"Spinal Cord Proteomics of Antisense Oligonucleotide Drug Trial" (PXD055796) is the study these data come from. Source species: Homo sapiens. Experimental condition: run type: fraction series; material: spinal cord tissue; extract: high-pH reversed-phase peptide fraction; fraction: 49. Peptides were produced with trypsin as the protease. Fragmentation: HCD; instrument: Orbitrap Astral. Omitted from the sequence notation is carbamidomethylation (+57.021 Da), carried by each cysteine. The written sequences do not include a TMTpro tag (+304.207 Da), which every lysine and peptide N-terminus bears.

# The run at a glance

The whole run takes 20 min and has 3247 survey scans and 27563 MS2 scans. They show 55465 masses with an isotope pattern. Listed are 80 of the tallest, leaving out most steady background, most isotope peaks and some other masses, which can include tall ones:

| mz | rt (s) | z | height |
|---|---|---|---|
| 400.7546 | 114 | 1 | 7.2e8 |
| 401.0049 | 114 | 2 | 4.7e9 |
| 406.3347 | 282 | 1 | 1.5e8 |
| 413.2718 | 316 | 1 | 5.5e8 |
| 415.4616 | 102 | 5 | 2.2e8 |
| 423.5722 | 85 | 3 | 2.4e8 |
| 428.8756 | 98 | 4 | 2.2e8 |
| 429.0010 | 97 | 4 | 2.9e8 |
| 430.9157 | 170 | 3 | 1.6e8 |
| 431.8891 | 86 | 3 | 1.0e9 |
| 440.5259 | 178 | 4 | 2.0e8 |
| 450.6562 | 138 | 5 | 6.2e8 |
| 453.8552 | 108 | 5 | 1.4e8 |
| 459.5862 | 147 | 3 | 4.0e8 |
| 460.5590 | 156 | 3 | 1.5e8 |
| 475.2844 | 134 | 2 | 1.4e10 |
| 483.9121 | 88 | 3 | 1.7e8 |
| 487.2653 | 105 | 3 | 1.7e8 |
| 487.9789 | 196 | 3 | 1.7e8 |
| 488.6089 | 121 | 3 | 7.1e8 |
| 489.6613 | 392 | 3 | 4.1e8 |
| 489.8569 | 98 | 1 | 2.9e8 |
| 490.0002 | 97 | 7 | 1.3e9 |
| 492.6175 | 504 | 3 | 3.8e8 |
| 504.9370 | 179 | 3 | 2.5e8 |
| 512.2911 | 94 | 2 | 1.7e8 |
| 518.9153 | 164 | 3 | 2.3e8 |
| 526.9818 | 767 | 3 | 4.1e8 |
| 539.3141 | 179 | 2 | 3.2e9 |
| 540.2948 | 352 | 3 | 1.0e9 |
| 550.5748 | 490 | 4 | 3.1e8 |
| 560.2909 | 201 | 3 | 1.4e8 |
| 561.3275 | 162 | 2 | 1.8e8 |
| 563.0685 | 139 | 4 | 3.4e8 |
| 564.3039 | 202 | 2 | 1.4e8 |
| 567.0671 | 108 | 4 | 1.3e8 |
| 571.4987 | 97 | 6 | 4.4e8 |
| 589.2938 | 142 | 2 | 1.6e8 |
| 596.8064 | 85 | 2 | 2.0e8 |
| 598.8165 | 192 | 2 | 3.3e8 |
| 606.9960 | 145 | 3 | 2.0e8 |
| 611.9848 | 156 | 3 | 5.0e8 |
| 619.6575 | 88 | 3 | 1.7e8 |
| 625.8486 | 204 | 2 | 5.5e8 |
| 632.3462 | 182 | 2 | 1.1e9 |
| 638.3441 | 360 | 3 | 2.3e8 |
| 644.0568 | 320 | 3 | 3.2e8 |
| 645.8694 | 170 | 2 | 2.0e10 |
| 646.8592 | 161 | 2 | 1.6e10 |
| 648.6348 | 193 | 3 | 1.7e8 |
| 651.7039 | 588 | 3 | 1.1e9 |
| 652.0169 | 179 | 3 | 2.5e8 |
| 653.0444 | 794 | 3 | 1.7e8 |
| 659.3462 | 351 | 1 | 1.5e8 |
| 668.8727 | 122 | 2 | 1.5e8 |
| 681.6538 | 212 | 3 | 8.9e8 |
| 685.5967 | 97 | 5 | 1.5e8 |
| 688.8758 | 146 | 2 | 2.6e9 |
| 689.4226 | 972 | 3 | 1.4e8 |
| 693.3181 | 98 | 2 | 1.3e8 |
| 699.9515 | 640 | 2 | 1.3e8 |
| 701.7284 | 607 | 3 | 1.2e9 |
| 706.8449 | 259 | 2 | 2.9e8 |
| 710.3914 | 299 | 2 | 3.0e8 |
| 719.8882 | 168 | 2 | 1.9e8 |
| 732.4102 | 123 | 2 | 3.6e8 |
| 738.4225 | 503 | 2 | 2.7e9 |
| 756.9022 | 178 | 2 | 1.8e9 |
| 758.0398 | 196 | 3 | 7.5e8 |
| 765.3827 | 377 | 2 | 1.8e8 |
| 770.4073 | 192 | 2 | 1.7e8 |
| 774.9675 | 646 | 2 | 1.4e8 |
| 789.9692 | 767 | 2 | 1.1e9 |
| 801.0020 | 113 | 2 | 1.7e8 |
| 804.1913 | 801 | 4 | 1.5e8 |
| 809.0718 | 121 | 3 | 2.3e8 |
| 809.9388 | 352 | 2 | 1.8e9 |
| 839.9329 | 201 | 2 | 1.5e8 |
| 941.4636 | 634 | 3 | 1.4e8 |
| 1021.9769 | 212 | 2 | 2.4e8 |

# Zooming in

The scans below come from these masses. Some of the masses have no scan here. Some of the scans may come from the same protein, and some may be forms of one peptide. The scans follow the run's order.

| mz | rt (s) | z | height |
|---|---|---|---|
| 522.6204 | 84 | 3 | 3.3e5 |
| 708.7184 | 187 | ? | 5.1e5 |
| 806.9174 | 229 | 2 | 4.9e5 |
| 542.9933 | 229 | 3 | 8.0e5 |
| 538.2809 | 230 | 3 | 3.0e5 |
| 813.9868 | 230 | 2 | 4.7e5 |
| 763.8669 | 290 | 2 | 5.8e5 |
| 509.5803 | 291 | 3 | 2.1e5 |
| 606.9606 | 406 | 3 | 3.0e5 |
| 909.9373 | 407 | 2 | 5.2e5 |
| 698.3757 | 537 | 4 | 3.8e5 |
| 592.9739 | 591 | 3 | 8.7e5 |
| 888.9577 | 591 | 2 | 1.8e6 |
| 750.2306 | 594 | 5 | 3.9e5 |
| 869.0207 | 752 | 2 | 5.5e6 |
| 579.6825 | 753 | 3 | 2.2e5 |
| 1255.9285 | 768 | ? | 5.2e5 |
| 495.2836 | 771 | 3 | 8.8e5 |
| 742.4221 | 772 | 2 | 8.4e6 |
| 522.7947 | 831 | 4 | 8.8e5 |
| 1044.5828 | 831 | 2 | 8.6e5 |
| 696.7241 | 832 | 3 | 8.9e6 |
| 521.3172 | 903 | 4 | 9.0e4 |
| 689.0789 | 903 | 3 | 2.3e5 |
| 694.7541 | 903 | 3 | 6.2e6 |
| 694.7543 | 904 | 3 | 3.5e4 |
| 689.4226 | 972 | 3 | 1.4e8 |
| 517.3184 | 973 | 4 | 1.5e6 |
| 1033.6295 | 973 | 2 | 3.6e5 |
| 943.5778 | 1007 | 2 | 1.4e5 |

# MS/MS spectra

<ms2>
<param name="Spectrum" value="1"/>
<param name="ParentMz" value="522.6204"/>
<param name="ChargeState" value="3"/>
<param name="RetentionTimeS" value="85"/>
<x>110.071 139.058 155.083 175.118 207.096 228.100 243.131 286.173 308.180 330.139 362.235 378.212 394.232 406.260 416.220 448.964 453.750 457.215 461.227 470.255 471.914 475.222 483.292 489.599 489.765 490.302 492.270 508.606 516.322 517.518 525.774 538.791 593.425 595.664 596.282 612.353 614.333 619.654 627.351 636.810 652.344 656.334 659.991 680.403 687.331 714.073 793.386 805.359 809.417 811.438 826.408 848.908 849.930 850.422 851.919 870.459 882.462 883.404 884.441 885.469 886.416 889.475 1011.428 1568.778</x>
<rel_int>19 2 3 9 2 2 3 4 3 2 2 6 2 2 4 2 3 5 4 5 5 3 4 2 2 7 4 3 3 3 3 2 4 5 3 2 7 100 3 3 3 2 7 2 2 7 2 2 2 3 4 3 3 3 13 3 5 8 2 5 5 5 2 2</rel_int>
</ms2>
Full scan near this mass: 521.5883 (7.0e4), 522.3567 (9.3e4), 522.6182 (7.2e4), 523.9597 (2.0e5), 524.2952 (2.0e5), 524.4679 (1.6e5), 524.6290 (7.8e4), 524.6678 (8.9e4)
What each peak is: y4 (516.322), y7 +AHS (811.438), y8^2+ +Q (470.255), y9^2+ +H (538.791), b1 +G (362.235), b2 +Q (490.302), b3 +H (627.351), b4^2+ +Q (378.212), b7^2+ +AHS (525.774), b5-17 (809.417), imm. H (110.071)
First choice: GQHQAHSLERV
Certainty: uncertain

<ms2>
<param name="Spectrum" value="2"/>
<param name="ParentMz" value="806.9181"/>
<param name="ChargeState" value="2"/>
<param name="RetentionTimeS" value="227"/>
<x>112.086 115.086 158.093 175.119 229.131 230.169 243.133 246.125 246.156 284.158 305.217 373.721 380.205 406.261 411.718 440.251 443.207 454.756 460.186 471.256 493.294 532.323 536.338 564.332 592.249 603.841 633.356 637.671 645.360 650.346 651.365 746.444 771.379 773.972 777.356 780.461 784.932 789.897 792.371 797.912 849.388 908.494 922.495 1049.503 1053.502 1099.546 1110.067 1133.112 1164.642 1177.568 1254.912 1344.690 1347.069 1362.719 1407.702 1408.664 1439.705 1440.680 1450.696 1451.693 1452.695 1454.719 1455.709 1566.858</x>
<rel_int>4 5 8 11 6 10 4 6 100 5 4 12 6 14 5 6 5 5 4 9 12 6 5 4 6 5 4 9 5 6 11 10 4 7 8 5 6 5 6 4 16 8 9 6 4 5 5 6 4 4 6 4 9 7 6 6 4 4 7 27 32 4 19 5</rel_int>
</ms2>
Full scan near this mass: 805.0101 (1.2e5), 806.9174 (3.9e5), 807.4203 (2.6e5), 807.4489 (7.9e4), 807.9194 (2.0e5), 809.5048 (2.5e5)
What each peak is: y1 +R (175.119), y2 +A (246.156), y5 +CAD (592.249), y7 +SL (792.371), y8 +G (849.388), y10 +SI (1049.503), b1 +T (406.261), b2 +S (493.294), b3 +A (564.332), b4 +S (651.365), b7 +IGS (908.494), y1-17 (158.093), y2-17 (229.131), b4-18 (633.356), a3 (536.338), precursor-18^2+ (797.912), int(LCAD) (460.186), imm. R-17 (112.086), cleaved tag (305.217)
First choice: TSASIGSLCADAR
Certainty: secure

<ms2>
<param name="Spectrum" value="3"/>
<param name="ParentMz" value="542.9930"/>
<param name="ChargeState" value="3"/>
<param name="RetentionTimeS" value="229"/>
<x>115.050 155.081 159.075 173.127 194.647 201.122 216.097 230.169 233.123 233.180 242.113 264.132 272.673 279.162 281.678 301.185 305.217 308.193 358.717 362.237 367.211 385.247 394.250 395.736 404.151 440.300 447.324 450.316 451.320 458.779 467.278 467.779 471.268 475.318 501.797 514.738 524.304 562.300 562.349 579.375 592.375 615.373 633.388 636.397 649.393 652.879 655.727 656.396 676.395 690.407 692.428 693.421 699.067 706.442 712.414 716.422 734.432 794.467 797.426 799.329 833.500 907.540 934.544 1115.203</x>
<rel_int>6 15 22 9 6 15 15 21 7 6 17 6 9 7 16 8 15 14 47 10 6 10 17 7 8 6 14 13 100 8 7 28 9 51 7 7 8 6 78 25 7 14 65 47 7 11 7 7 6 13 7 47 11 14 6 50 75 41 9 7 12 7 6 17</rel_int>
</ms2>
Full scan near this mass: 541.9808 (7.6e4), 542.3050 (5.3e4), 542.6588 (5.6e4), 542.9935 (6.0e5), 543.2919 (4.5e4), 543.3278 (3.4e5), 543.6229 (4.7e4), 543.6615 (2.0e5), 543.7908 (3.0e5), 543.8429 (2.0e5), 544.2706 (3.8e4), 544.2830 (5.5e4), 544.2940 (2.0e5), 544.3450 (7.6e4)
What each peak is: y1 +K (451.320), y2 +Q (579.375), y3 +G (636.397), y4 +G (693.421), y5 +T (794.467), b1 +G (362.237), b2 +L (475.318), b3 +S (562.349), b4 +A (633.388), b5 +T (734.432), b6 +V (833.500), b7 +T (934.544), y2-17^2+ (281.678), y4-17 (676.395), y8-18^2+ (524.304), b4-18 (615.373), b5-18 (716.422), a2 (447.324), a5 (706.442), int(GG) (115.050), int(SA) (159.075), int(LS-28) (173.127), int(LS) (201.122), int(TGG) (216.097)
First choice: GLSATVTGGQK
Certainty: secure

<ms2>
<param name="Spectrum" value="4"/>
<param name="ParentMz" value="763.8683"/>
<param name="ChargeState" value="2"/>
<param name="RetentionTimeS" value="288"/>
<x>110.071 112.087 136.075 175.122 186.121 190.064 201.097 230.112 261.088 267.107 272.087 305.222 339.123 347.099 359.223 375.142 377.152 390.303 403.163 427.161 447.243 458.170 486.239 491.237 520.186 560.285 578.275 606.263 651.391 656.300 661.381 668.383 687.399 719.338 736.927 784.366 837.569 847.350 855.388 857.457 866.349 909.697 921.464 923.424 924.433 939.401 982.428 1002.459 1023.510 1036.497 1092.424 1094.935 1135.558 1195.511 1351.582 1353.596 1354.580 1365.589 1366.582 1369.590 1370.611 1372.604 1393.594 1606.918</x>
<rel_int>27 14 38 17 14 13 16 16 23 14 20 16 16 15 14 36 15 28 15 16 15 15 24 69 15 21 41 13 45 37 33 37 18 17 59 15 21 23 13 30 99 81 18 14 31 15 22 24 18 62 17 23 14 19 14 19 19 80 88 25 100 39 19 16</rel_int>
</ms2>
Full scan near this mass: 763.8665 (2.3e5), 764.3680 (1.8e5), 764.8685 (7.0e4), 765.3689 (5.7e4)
What each peak is: y4 (491.237), y5 +D (606.263), y7 +ME (866.349), b4 (661.381), b6 +ME (921.464), b7 +D (1036.497), b8 +V (1135.558), y3-17 (375.142), a1 (390.303), imm. R-17 (112.087)
First choice: LGADMEDVCGR
Certainty: secure

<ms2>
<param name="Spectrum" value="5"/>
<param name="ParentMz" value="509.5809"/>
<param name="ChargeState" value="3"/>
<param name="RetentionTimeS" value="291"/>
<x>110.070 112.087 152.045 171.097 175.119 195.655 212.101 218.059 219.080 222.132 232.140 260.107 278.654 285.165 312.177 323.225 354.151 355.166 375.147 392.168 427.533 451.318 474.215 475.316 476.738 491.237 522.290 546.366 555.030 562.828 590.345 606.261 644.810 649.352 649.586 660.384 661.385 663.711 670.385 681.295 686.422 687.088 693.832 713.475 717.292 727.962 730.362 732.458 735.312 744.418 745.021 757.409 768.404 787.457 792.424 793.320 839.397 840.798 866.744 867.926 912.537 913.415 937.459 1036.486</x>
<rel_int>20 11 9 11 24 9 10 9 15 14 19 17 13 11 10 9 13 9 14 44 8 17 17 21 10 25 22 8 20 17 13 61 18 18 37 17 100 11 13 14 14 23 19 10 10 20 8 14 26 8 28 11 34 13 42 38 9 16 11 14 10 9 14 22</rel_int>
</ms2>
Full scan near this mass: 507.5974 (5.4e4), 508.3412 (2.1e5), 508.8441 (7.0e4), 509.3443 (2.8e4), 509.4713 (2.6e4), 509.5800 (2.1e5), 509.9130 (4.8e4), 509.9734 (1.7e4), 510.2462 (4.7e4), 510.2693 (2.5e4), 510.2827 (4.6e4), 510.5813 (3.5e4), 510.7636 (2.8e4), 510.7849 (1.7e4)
Same neutral mass as scan 4, in a different charge state and at about the same time. The peaks in common include that scan's b4, b7, y4 and y5.
What each peak is: y1 +R (175.119), y2 +G (232.140), y3 +C (392.168), y4 +V (491.237), y5 +D (606.261), y6 +E (735.312), b2 +LG (475.316), b3 +A (546.366), b4 +D (661.385), b5 +M (792.424), b7 +ED (1036.486), y3-17 (375.147), y4-17 (474.215), y6-18 (717.292), imm. R-17 (112.087)
First choice: LGADMEDVCGR
Certainty: secure

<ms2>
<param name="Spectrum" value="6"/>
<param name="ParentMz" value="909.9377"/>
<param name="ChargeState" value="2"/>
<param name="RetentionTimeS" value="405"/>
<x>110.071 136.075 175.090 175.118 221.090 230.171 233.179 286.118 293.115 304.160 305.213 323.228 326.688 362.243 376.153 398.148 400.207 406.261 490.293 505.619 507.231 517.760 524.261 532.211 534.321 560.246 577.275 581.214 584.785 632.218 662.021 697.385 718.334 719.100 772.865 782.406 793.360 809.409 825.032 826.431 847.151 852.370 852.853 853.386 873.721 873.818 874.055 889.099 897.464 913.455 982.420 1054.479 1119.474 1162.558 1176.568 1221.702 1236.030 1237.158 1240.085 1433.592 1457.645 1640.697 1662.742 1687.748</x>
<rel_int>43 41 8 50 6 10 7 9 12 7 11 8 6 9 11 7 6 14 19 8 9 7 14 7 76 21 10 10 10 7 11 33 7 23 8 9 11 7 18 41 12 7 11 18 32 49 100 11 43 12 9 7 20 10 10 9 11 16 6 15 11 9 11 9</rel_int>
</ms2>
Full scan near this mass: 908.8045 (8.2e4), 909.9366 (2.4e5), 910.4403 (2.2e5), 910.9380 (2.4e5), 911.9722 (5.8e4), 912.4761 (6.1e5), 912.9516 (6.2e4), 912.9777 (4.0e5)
What each peak is: y1 +R (175.118), y2 +E (304.160), y4 +CL (577.275), y6 +SE (793.360), y11 (1457.645), b1 +G (362.243), b2 +Q (490.293), b4 +YE (782.406), b5 +M (913.455), y4-17 (560.246), imm. Y (136.075), cleaved tag (305.213)
First choice: GQYEMLSECLER
Certainty: secure

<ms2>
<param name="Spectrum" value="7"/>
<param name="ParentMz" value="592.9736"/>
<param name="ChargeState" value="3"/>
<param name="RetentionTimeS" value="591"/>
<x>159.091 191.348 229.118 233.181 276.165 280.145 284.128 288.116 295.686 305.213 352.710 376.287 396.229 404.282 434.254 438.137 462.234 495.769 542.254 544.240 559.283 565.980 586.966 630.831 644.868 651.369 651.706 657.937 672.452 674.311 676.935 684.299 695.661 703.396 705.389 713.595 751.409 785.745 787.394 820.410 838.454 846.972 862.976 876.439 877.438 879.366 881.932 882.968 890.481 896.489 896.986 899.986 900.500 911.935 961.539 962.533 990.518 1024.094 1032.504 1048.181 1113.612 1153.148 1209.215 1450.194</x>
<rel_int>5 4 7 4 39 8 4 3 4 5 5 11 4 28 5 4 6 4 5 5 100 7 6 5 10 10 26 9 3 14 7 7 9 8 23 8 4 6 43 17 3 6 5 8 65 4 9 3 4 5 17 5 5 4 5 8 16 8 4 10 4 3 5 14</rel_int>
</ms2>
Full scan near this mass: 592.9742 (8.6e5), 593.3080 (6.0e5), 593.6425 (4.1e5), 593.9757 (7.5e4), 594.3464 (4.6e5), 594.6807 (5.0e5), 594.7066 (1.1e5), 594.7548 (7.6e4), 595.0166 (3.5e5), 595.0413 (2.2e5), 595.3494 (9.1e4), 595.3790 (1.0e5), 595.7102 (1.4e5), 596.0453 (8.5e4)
What each peak is: y2 +TR (276.165), y4 +AD (462.234), y5 +P (559.283), y5^2+ (280.145), y6 +D (674.311), y7 +I (787.394), b1 +V (404.282), b3 +WD (705.389), b4 +D (820.410), b5 +G (877.438), b6 +I (990.518), y5-17 (542.254), a1 (376.287), precursor-18^3+ (586.966), int(ID) (229.118), int(ADT) (288.116), imm. W (159.091), cleaved tag (305.213)
First choice: VWDDGIIDPADTR
Certainty: secure

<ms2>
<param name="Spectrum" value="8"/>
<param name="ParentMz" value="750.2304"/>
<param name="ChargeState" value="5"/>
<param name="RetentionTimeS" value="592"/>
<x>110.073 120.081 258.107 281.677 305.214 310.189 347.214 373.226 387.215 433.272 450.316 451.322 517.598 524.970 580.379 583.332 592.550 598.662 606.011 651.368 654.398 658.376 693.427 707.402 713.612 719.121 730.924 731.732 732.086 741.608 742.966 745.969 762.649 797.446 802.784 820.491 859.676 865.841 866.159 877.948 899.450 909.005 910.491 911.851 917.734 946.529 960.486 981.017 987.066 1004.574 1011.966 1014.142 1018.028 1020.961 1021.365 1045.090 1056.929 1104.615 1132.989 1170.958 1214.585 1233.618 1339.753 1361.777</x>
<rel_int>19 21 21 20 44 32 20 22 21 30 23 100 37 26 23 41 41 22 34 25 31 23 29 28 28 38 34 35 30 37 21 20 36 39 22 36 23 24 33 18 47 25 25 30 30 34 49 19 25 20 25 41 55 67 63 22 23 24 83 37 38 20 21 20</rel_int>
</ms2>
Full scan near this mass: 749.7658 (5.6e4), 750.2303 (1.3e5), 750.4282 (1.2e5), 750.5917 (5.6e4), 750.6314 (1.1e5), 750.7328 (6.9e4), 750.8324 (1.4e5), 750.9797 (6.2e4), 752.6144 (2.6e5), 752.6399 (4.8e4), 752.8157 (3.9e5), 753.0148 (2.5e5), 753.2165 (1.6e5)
What each peak is: y1 +K (451.322), y4^2+ +GGQ (347.214), b1 +Q (433.272), b3 +IF (693.427), b7^2+ (730.924), b15^3+ (865.841), b22^3+ (1056.929), y2-17^2+ (281.677), y3-17^2+ (310.189), imm. F (120.081), cleaved tag (305.214)
First choice: QIFGDYKTTICGKGLSATVTGGQK
Certainty: probable

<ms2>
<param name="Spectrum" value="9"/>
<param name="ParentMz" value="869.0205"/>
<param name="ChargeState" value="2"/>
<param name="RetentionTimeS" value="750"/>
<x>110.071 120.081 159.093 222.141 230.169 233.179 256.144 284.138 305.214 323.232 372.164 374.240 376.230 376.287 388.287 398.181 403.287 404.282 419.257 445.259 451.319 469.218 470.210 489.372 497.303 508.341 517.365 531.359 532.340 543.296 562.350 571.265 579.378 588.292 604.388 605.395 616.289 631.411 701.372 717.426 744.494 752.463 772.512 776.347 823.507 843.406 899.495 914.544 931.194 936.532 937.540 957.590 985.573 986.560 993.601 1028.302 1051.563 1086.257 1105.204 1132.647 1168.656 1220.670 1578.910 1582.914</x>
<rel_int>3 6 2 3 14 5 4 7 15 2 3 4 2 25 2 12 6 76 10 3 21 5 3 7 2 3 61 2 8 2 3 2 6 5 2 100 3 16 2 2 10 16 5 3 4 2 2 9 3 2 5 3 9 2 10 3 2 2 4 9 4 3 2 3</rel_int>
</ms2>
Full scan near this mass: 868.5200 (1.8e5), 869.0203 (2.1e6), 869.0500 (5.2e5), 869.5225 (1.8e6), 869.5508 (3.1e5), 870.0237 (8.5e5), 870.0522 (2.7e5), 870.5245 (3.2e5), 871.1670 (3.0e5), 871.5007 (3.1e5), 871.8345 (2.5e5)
What each peak is: y1 +K (451.319), y2 +G (508.341), y3 +P (605.395), y4 +F (752.463), y5 +A (823.507), y6 +N (937.540), y8 +PW (1220.670), b1 +V (404.282), b2 +L (517.365), b5 +PWN (914.544), b6 +A (985.573), b7 +F (1132.647), a1 (376.287), a2 (489.372), int(PW-28) (256.144), int(PW) (284.138), int(WNA) (372.164), int(PWN) (398.181), int(PWNA) (469.218), int(PWNAF) (616.289), imm. F (120.081), imm. W (159.093), cleaved tag (305.214)
First choice: VLPWNAFPGK
Certainty: secure

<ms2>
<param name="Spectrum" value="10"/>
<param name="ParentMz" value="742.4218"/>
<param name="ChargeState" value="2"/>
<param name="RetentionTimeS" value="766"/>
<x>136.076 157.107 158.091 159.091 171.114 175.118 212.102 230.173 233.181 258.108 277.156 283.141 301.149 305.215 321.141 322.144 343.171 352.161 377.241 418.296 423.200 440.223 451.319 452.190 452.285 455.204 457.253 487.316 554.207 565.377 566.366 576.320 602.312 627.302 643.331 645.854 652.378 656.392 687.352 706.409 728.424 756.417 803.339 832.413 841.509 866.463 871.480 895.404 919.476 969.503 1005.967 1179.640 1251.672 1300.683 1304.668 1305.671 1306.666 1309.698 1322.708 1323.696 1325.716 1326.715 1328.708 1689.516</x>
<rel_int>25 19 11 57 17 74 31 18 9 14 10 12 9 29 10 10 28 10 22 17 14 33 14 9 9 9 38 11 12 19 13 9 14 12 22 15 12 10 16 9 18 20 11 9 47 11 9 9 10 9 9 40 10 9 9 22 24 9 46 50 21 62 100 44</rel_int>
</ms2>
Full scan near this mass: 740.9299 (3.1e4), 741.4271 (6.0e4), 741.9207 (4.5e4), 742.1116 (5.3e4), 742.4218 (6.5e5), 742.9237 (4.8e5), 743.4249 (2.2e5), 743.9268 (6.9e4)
What each peak is: y1 +R (175.118), y4 +PNA (457.253), y5 +W (643.331), y6 +I (756.417), y7 +Y (919.476), b1 +F (452.285), b2 +L (565.377), b3 +Y (728.424), b4 +I (841.509), y1-18 (157.107), y1-17 (158.091), y3-17 (343.171), y4-17 (440.223), int(PNA) (283.141), int(LYIW) (576.320), imm. Y (136.076), imm. W (159.091), cleaved tag (305.215)
First choice: FLYIWPNAR
Certainty: secure

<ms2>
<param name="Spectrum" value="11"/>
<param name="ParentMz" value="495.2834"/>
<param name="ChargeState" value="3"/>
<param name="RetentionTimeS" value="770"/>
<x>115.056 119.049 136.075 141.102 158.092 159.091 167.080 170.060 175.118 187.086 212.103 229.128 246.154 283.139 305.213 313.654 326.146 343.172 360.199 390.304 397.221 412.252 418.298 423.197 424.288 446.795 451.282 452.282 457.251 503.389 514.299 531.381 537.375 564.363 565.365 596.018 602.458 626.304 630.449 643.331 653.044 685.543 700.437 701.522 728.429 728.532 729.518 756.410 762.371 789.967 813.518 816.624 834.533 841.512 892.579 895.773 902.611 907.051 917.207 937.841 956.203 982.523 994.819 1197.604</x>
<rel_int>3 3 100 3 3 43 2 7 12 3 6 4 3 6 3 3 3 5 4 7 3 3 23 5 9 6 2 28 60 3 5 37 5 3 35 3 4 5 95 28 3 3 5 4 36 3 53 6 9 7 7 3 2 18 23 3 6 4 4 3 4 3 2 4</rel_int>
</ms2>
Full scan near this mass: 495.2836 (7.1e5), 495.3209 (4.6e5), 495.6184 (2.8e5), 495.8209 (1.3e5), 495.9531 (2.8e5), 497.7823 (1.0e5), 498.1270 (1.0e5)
The same neutral mass as scan 10, at another charge and at about the same time. Recurring here: scan 10's b1, b2, b3, b4, y1, y4, y5 and y6.
What each peak is: y1 +R (175.118), y2 +A (246.154), y3 +N (360.199), y4 +P (457.251), y4^2+ (229.128), y5 +W (643.331), y6 +I (756.410), b1 +F (452.282), b2 +L (565.365), b3 +Y (728.429), b4 +I (841.512), y1-17 (158.092), y3-17 (343.172), y5-17 (626.304), y5-17^2+ (313.654), a1 (424.288), a2 (537.375), a3 (700.437), a4 (813.518), int(PN) (212.103), int(PNA) (283.139), int(IWP) (397.221), imm. Y (136.075), imm. W (159.091), cleaved tag (305.213)
First choice: FLYIWPNAR
Certainty: secure

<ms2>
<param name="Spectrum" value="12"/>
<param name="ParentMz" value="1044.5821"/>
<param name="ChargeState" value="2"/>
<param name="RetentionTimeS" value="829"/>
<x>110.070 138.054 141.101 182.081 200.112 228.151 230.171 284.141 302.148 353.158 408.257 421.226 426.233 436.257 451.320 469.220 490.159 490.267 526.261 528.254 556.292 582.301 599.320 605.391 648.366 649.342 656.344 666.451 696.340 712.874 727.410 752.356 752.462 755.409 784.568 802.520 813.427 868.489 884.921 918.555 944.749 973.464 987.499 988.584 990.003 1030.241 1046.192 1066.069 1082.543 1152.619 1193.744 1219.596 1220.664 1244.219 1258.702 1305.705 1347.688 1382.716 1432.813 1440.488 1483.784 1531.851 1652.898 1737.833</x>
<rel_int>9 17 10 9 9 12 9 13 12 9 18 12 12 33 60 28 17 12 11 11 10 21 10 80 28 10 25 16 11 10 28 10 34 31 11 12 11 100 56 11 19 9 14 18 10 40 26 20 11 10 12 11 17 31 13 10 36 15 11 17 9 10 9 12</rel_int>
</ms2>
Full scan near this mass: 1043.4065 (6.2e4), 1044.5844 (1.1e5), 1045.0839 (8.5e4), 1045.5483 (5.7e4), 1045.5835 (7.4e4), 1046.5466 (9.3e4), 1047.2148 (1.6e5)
Relative to scan 9, this peptide measures about 351.12 Da heavier. Shared peaks include scan 9's y1, y3, y4 and y8. Shifted by that mass: scan 9's b1 to 755.409 (b4 here), b2 to 868.489 (b5 here), b7 to 1483.784 (b10 here).
What each peak is: y1 +K (451.320), y3 +PG (605.391), y4 +F (752.462), y8 (1220.664), y10 +VL (1432.813), y12 +YG (1652.898), b1 +M (436.257), b2 +Y (599.320), b3 +G (656.344), b4 +V (755.409), b5 +L (868.489), b10 (1483.784), a1 (408.257), a4 (727.410), int(FPG) (302.148), int(PWNA) (469.220)
First choice: MYGVLPWNAFPGK
Certainty: secure

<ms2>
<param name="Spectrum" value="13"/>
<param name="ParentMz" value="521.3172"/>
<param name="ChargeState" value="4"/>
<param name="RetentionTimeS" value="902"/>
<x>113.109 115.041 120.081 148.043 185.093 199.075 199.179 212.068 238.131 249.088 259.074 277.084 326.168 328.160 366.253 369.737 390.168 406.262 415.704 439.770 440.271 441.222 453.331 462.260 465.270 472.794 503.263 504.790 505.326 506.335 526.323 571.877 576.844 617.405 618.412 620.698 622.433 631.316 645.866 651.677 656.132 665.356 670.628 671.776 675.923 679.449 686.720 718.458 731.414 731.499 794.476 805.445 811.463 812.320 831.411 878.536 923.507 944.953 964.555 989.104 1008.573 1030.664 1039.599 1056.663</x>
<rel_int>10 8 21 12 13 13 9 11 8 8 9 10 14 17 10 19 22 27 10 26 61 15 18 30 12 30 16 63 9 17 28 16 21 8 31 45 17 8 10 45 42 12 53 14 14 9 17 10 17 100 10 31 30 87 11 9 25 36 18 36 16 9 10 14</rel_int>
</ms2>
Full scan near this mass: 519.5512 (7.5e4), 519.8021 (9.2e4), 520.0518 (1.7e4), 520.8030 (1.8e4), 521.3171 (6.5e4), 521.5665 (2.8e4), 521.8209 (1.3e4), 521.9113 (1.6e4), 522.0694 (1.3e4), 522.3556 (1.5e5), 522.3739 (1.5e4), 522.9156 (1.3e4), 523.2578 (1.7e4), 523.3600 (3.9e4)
What each peak is: b1 +T (406.262), b2 +V (505.326), b3 +L (618.412), b4 +I (731.499), b5 +M(ox) (878.536), b7-64 (1056.663)
First choice: TVLIM(ox)ELINNVAK
Certainty: probable

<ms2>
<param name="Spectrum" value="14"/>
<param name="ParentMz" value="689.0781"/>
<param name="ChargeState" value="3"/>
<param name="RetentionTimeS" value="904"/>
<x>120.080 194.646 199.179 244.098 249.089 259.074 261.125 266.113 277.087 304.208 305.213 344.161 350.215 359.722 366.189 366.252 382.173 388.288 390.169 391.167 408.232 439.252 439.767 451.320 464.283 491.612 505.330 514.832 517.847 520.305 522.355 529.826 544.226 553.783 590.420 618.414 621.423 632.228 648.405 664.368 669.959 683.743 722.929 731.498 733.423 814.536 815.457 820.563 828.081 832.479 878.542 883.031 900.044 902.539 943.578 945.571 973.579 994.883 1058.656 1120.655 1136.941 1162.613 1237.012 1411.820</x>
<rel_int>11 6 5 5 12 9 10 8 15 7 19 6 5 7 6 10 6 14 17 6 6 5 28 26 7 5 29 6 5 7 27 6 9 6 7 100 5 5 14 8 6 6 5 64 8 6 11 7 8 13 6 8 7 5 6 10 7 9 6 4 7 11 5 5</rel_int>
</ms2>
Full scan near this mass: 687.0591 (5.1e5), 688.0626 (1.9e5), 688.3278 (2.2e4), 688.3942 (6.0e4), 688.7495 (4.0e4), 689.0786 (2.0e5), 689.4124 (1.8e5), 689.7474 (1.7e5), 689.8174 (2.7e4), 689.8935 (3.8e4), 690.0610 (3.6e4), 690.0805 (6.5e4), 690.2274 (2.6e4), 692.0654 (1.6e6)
What each peak is: y1 +K (451.320), y2 +A (522.355), y3 +V (621.423), y4^2+ +N(-nh3) (359.722), y5 +N (832.479), y6 +I (945.571), y7 +L (1058.656), y7^2+ (529.826), b2 +TV (505.330), b3 +L (618.414), b4 +I (731.498), b5 +M(ox) (878.542), b7 +EL (1120.655), y5-17 (815.457), y5-17^2+ (408.232), b5-64 (814.536), b6-64 (943.578), a3 (590.420), int(M(ox)E-28) (249.089), int(M(ox)E-18) (259.074), int(IM(ox)) (261.125), int(M(ox)E) (277.087), int(NN(-nh3)VA) (382.173), int(IM(ox)E) (390.169), cleaved tag (305.213)
First choice: TVLIM(ox)ELINN(-nh3)VAK
Certainty: uncertain
Lower-ranked matches: TVLIM(ox)ELIN(-nh3)NVAK [outside chance]

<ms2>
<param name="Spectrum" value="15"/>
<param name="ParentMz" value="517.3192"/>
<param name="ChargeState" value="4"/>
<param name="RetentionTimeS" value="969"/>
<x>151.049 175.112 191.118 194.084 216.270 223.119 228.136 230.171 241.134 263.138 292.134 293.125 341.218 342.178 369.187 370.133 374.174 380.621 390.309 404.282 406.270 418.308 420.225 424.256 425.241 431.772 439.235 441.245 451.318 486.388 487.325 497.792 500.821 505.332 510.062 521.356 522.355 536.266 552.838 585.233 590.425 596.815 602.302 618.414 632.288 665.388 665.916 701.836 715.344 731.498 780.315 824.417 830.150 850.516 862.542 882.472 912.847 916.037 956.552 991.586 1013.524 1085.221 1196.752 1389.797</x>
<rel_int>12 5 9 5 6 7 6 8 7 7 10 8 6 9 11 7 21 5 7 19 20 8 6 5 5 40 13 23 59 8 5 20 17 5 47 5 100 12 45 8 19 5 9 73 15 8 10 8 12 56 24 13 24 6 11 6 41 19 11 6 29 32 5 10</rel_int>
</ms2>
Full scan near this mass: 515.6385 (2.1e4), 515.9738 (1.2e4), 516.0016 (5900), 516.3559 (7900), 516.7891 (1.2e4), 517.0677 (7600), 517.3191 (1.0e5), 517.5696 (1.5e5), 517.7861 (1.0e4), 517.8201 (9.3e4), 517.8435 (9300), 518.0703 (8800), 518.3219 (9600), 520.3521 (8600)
Compared with scan 13, this peptide measures about 15.99 Da lighter. Recurring here: scan 13's b1, b2, b3 and b4. Shifted by that mass: that scan's b5 to 862.542.
What each peak is: y1 +K (451.318), y2 +A (522.355), b1 +T (406.270), b2 +V (505.332), b3 +L (618.414), b4 +I (731.498), b5 +M (862.542), b6 +E (991.586), b2-18 (487.325), a3 (590.425), int(LIN) (341.218), int(INN) (342.178), int(IME) (374.174), int(INNV) (441.245)
First choice: TVLIMELINNVAK
Certainty: secure

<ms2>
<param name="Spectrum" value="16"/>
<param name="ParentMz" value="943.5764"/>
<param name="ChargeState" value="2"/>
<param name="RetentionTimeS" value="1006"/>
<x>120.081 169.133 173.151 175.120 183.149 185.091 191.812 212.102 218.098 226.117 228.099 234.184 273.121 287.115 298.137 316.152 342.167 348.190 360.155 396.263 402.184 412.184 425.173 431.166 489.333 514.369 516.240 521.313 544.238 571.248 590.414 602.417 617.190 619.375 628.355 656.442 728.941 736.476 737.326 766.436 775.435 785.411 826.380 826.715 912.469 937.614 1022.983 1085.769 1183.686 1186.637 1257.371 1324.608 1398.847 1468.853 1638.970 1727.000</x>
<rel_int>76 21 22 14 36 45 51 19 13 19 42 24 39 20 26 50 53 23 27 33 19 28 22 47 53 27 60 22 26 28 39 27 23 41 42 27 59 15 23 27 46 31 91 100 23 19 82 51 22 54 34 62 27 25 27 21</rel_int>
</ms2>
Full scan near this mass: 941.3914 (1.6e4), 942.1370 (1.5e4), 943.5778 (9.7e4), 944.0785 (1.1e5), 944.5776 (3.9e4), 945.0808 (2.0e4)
What each peak is: y1 +R (175.120), y6 (656.442), y9 +LAP (937.614), y11 +MD (1183.686), y14 +ALT (1468.853), b2 +LA (489.333), b3 +L (602.417), y7-17 (736.476)
First choice: LALTMDLAPLLLAAR
Certainty: probable

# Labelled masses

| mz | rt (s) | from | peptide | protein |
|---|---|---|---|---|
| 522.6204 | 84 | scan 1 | GQHQAHSLERV (uncertain) | PLP1, if the peptide is right |
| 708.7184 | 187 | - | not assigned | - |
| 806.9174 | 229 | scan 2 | TSASIGSLCADAR | PLP1 |
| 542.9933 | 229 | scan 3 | GLSATVTGGQK | PLP1 |
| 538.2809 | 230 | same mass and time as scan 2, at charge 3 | TSASIGSLCADAR | PLP1 |
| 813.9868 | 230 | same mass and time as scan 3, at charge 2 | GLSATVTGGQK | PLP1 |
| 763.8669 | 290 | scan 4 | LGADMEDVCGR | APOE |
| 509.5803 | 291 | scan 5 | LGADMEDVCGR | APOE |
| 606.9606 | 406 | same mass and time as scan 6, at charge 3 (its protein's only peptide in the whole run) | GQYEMLSECLER | TTC7B (rests on one peptide) |
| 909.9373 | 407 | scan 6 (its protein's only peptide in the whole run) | GQYEMLSECLER | TTC7B (rests on one peptide) |
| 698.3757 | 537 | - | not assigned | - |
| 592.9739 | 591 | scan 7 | VWDDGIIDPADTR | MCCC2 |
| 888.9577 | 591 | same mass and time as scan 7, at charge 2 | VWDDGIIDPADTR | MCCC2 |
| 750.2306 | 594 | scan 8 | QIFGDYKTTICGKGLSATVTGGQK | PLP1 |
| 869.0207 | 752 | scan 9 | VLPWNAFPGK | PLP1 |
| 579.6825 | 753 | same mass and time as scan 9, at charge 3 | VLPWNAFPGK | PLP1 |
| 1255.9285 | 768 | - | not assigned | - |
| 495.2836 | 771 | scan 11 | FLYIWPNAR | MCCC2 |
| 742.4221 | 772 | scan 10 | FLYIWPNAR | MCCC2 |
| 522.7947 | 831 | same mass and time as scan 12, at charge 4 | MYGVLPWNAFPGK | PLP1 |
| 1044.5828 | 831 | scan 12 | MYGVLPWNAFPGK | PLP1 |
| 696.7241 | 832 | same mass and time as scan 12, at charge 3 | MYGVLPWNAFPGK | PLP1 |
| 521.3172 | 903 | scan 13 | TVLIM(ox)ELINNVAK | ATP5F1B |
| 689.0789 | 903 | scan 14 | TVLIM(ox)ELINN(-nh3)VAK (only a guess) | ATP5F1B, if the peptide is right |
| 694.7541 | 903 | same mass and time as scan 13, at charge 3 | TVLIM(ox)ELINNVAK | ATP5F1B |
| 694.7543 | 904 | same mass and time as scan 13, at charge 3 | TVLIM(ox)ELINNVAK | ATP5F1B |
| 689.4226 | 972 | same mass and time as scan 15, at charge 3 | TVLIMELINNVAK | ATP5F1B |
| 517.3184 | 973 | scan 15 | TVLIMELINNVAK | ATP5F1B |
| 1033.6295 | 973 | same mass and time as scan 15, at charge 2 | TVLIMELINNVAK | ATP5F1B |
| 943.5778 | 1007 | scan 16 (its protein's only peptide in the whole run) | LALTMDLAPLLLAAR | C8orf82 (rests on one peptide) |

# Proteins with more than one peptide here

- Scans 2, 3, 8, 9 and 12: 5 peptides of Myelin proteolipid protein (PLP1, P60201). These scans cover residues 99-122 and 193-218 of its 277 residues. Scan 1 may belong here too.
- Scans 7, 10 and 11: 2 peptides of Methylcrotonoyl-CoA carboxylase beta chain, mitochondrial (MCCC2, Q9HCC0). These scans cover residues 461-469 and 526-538 of its 563 residues.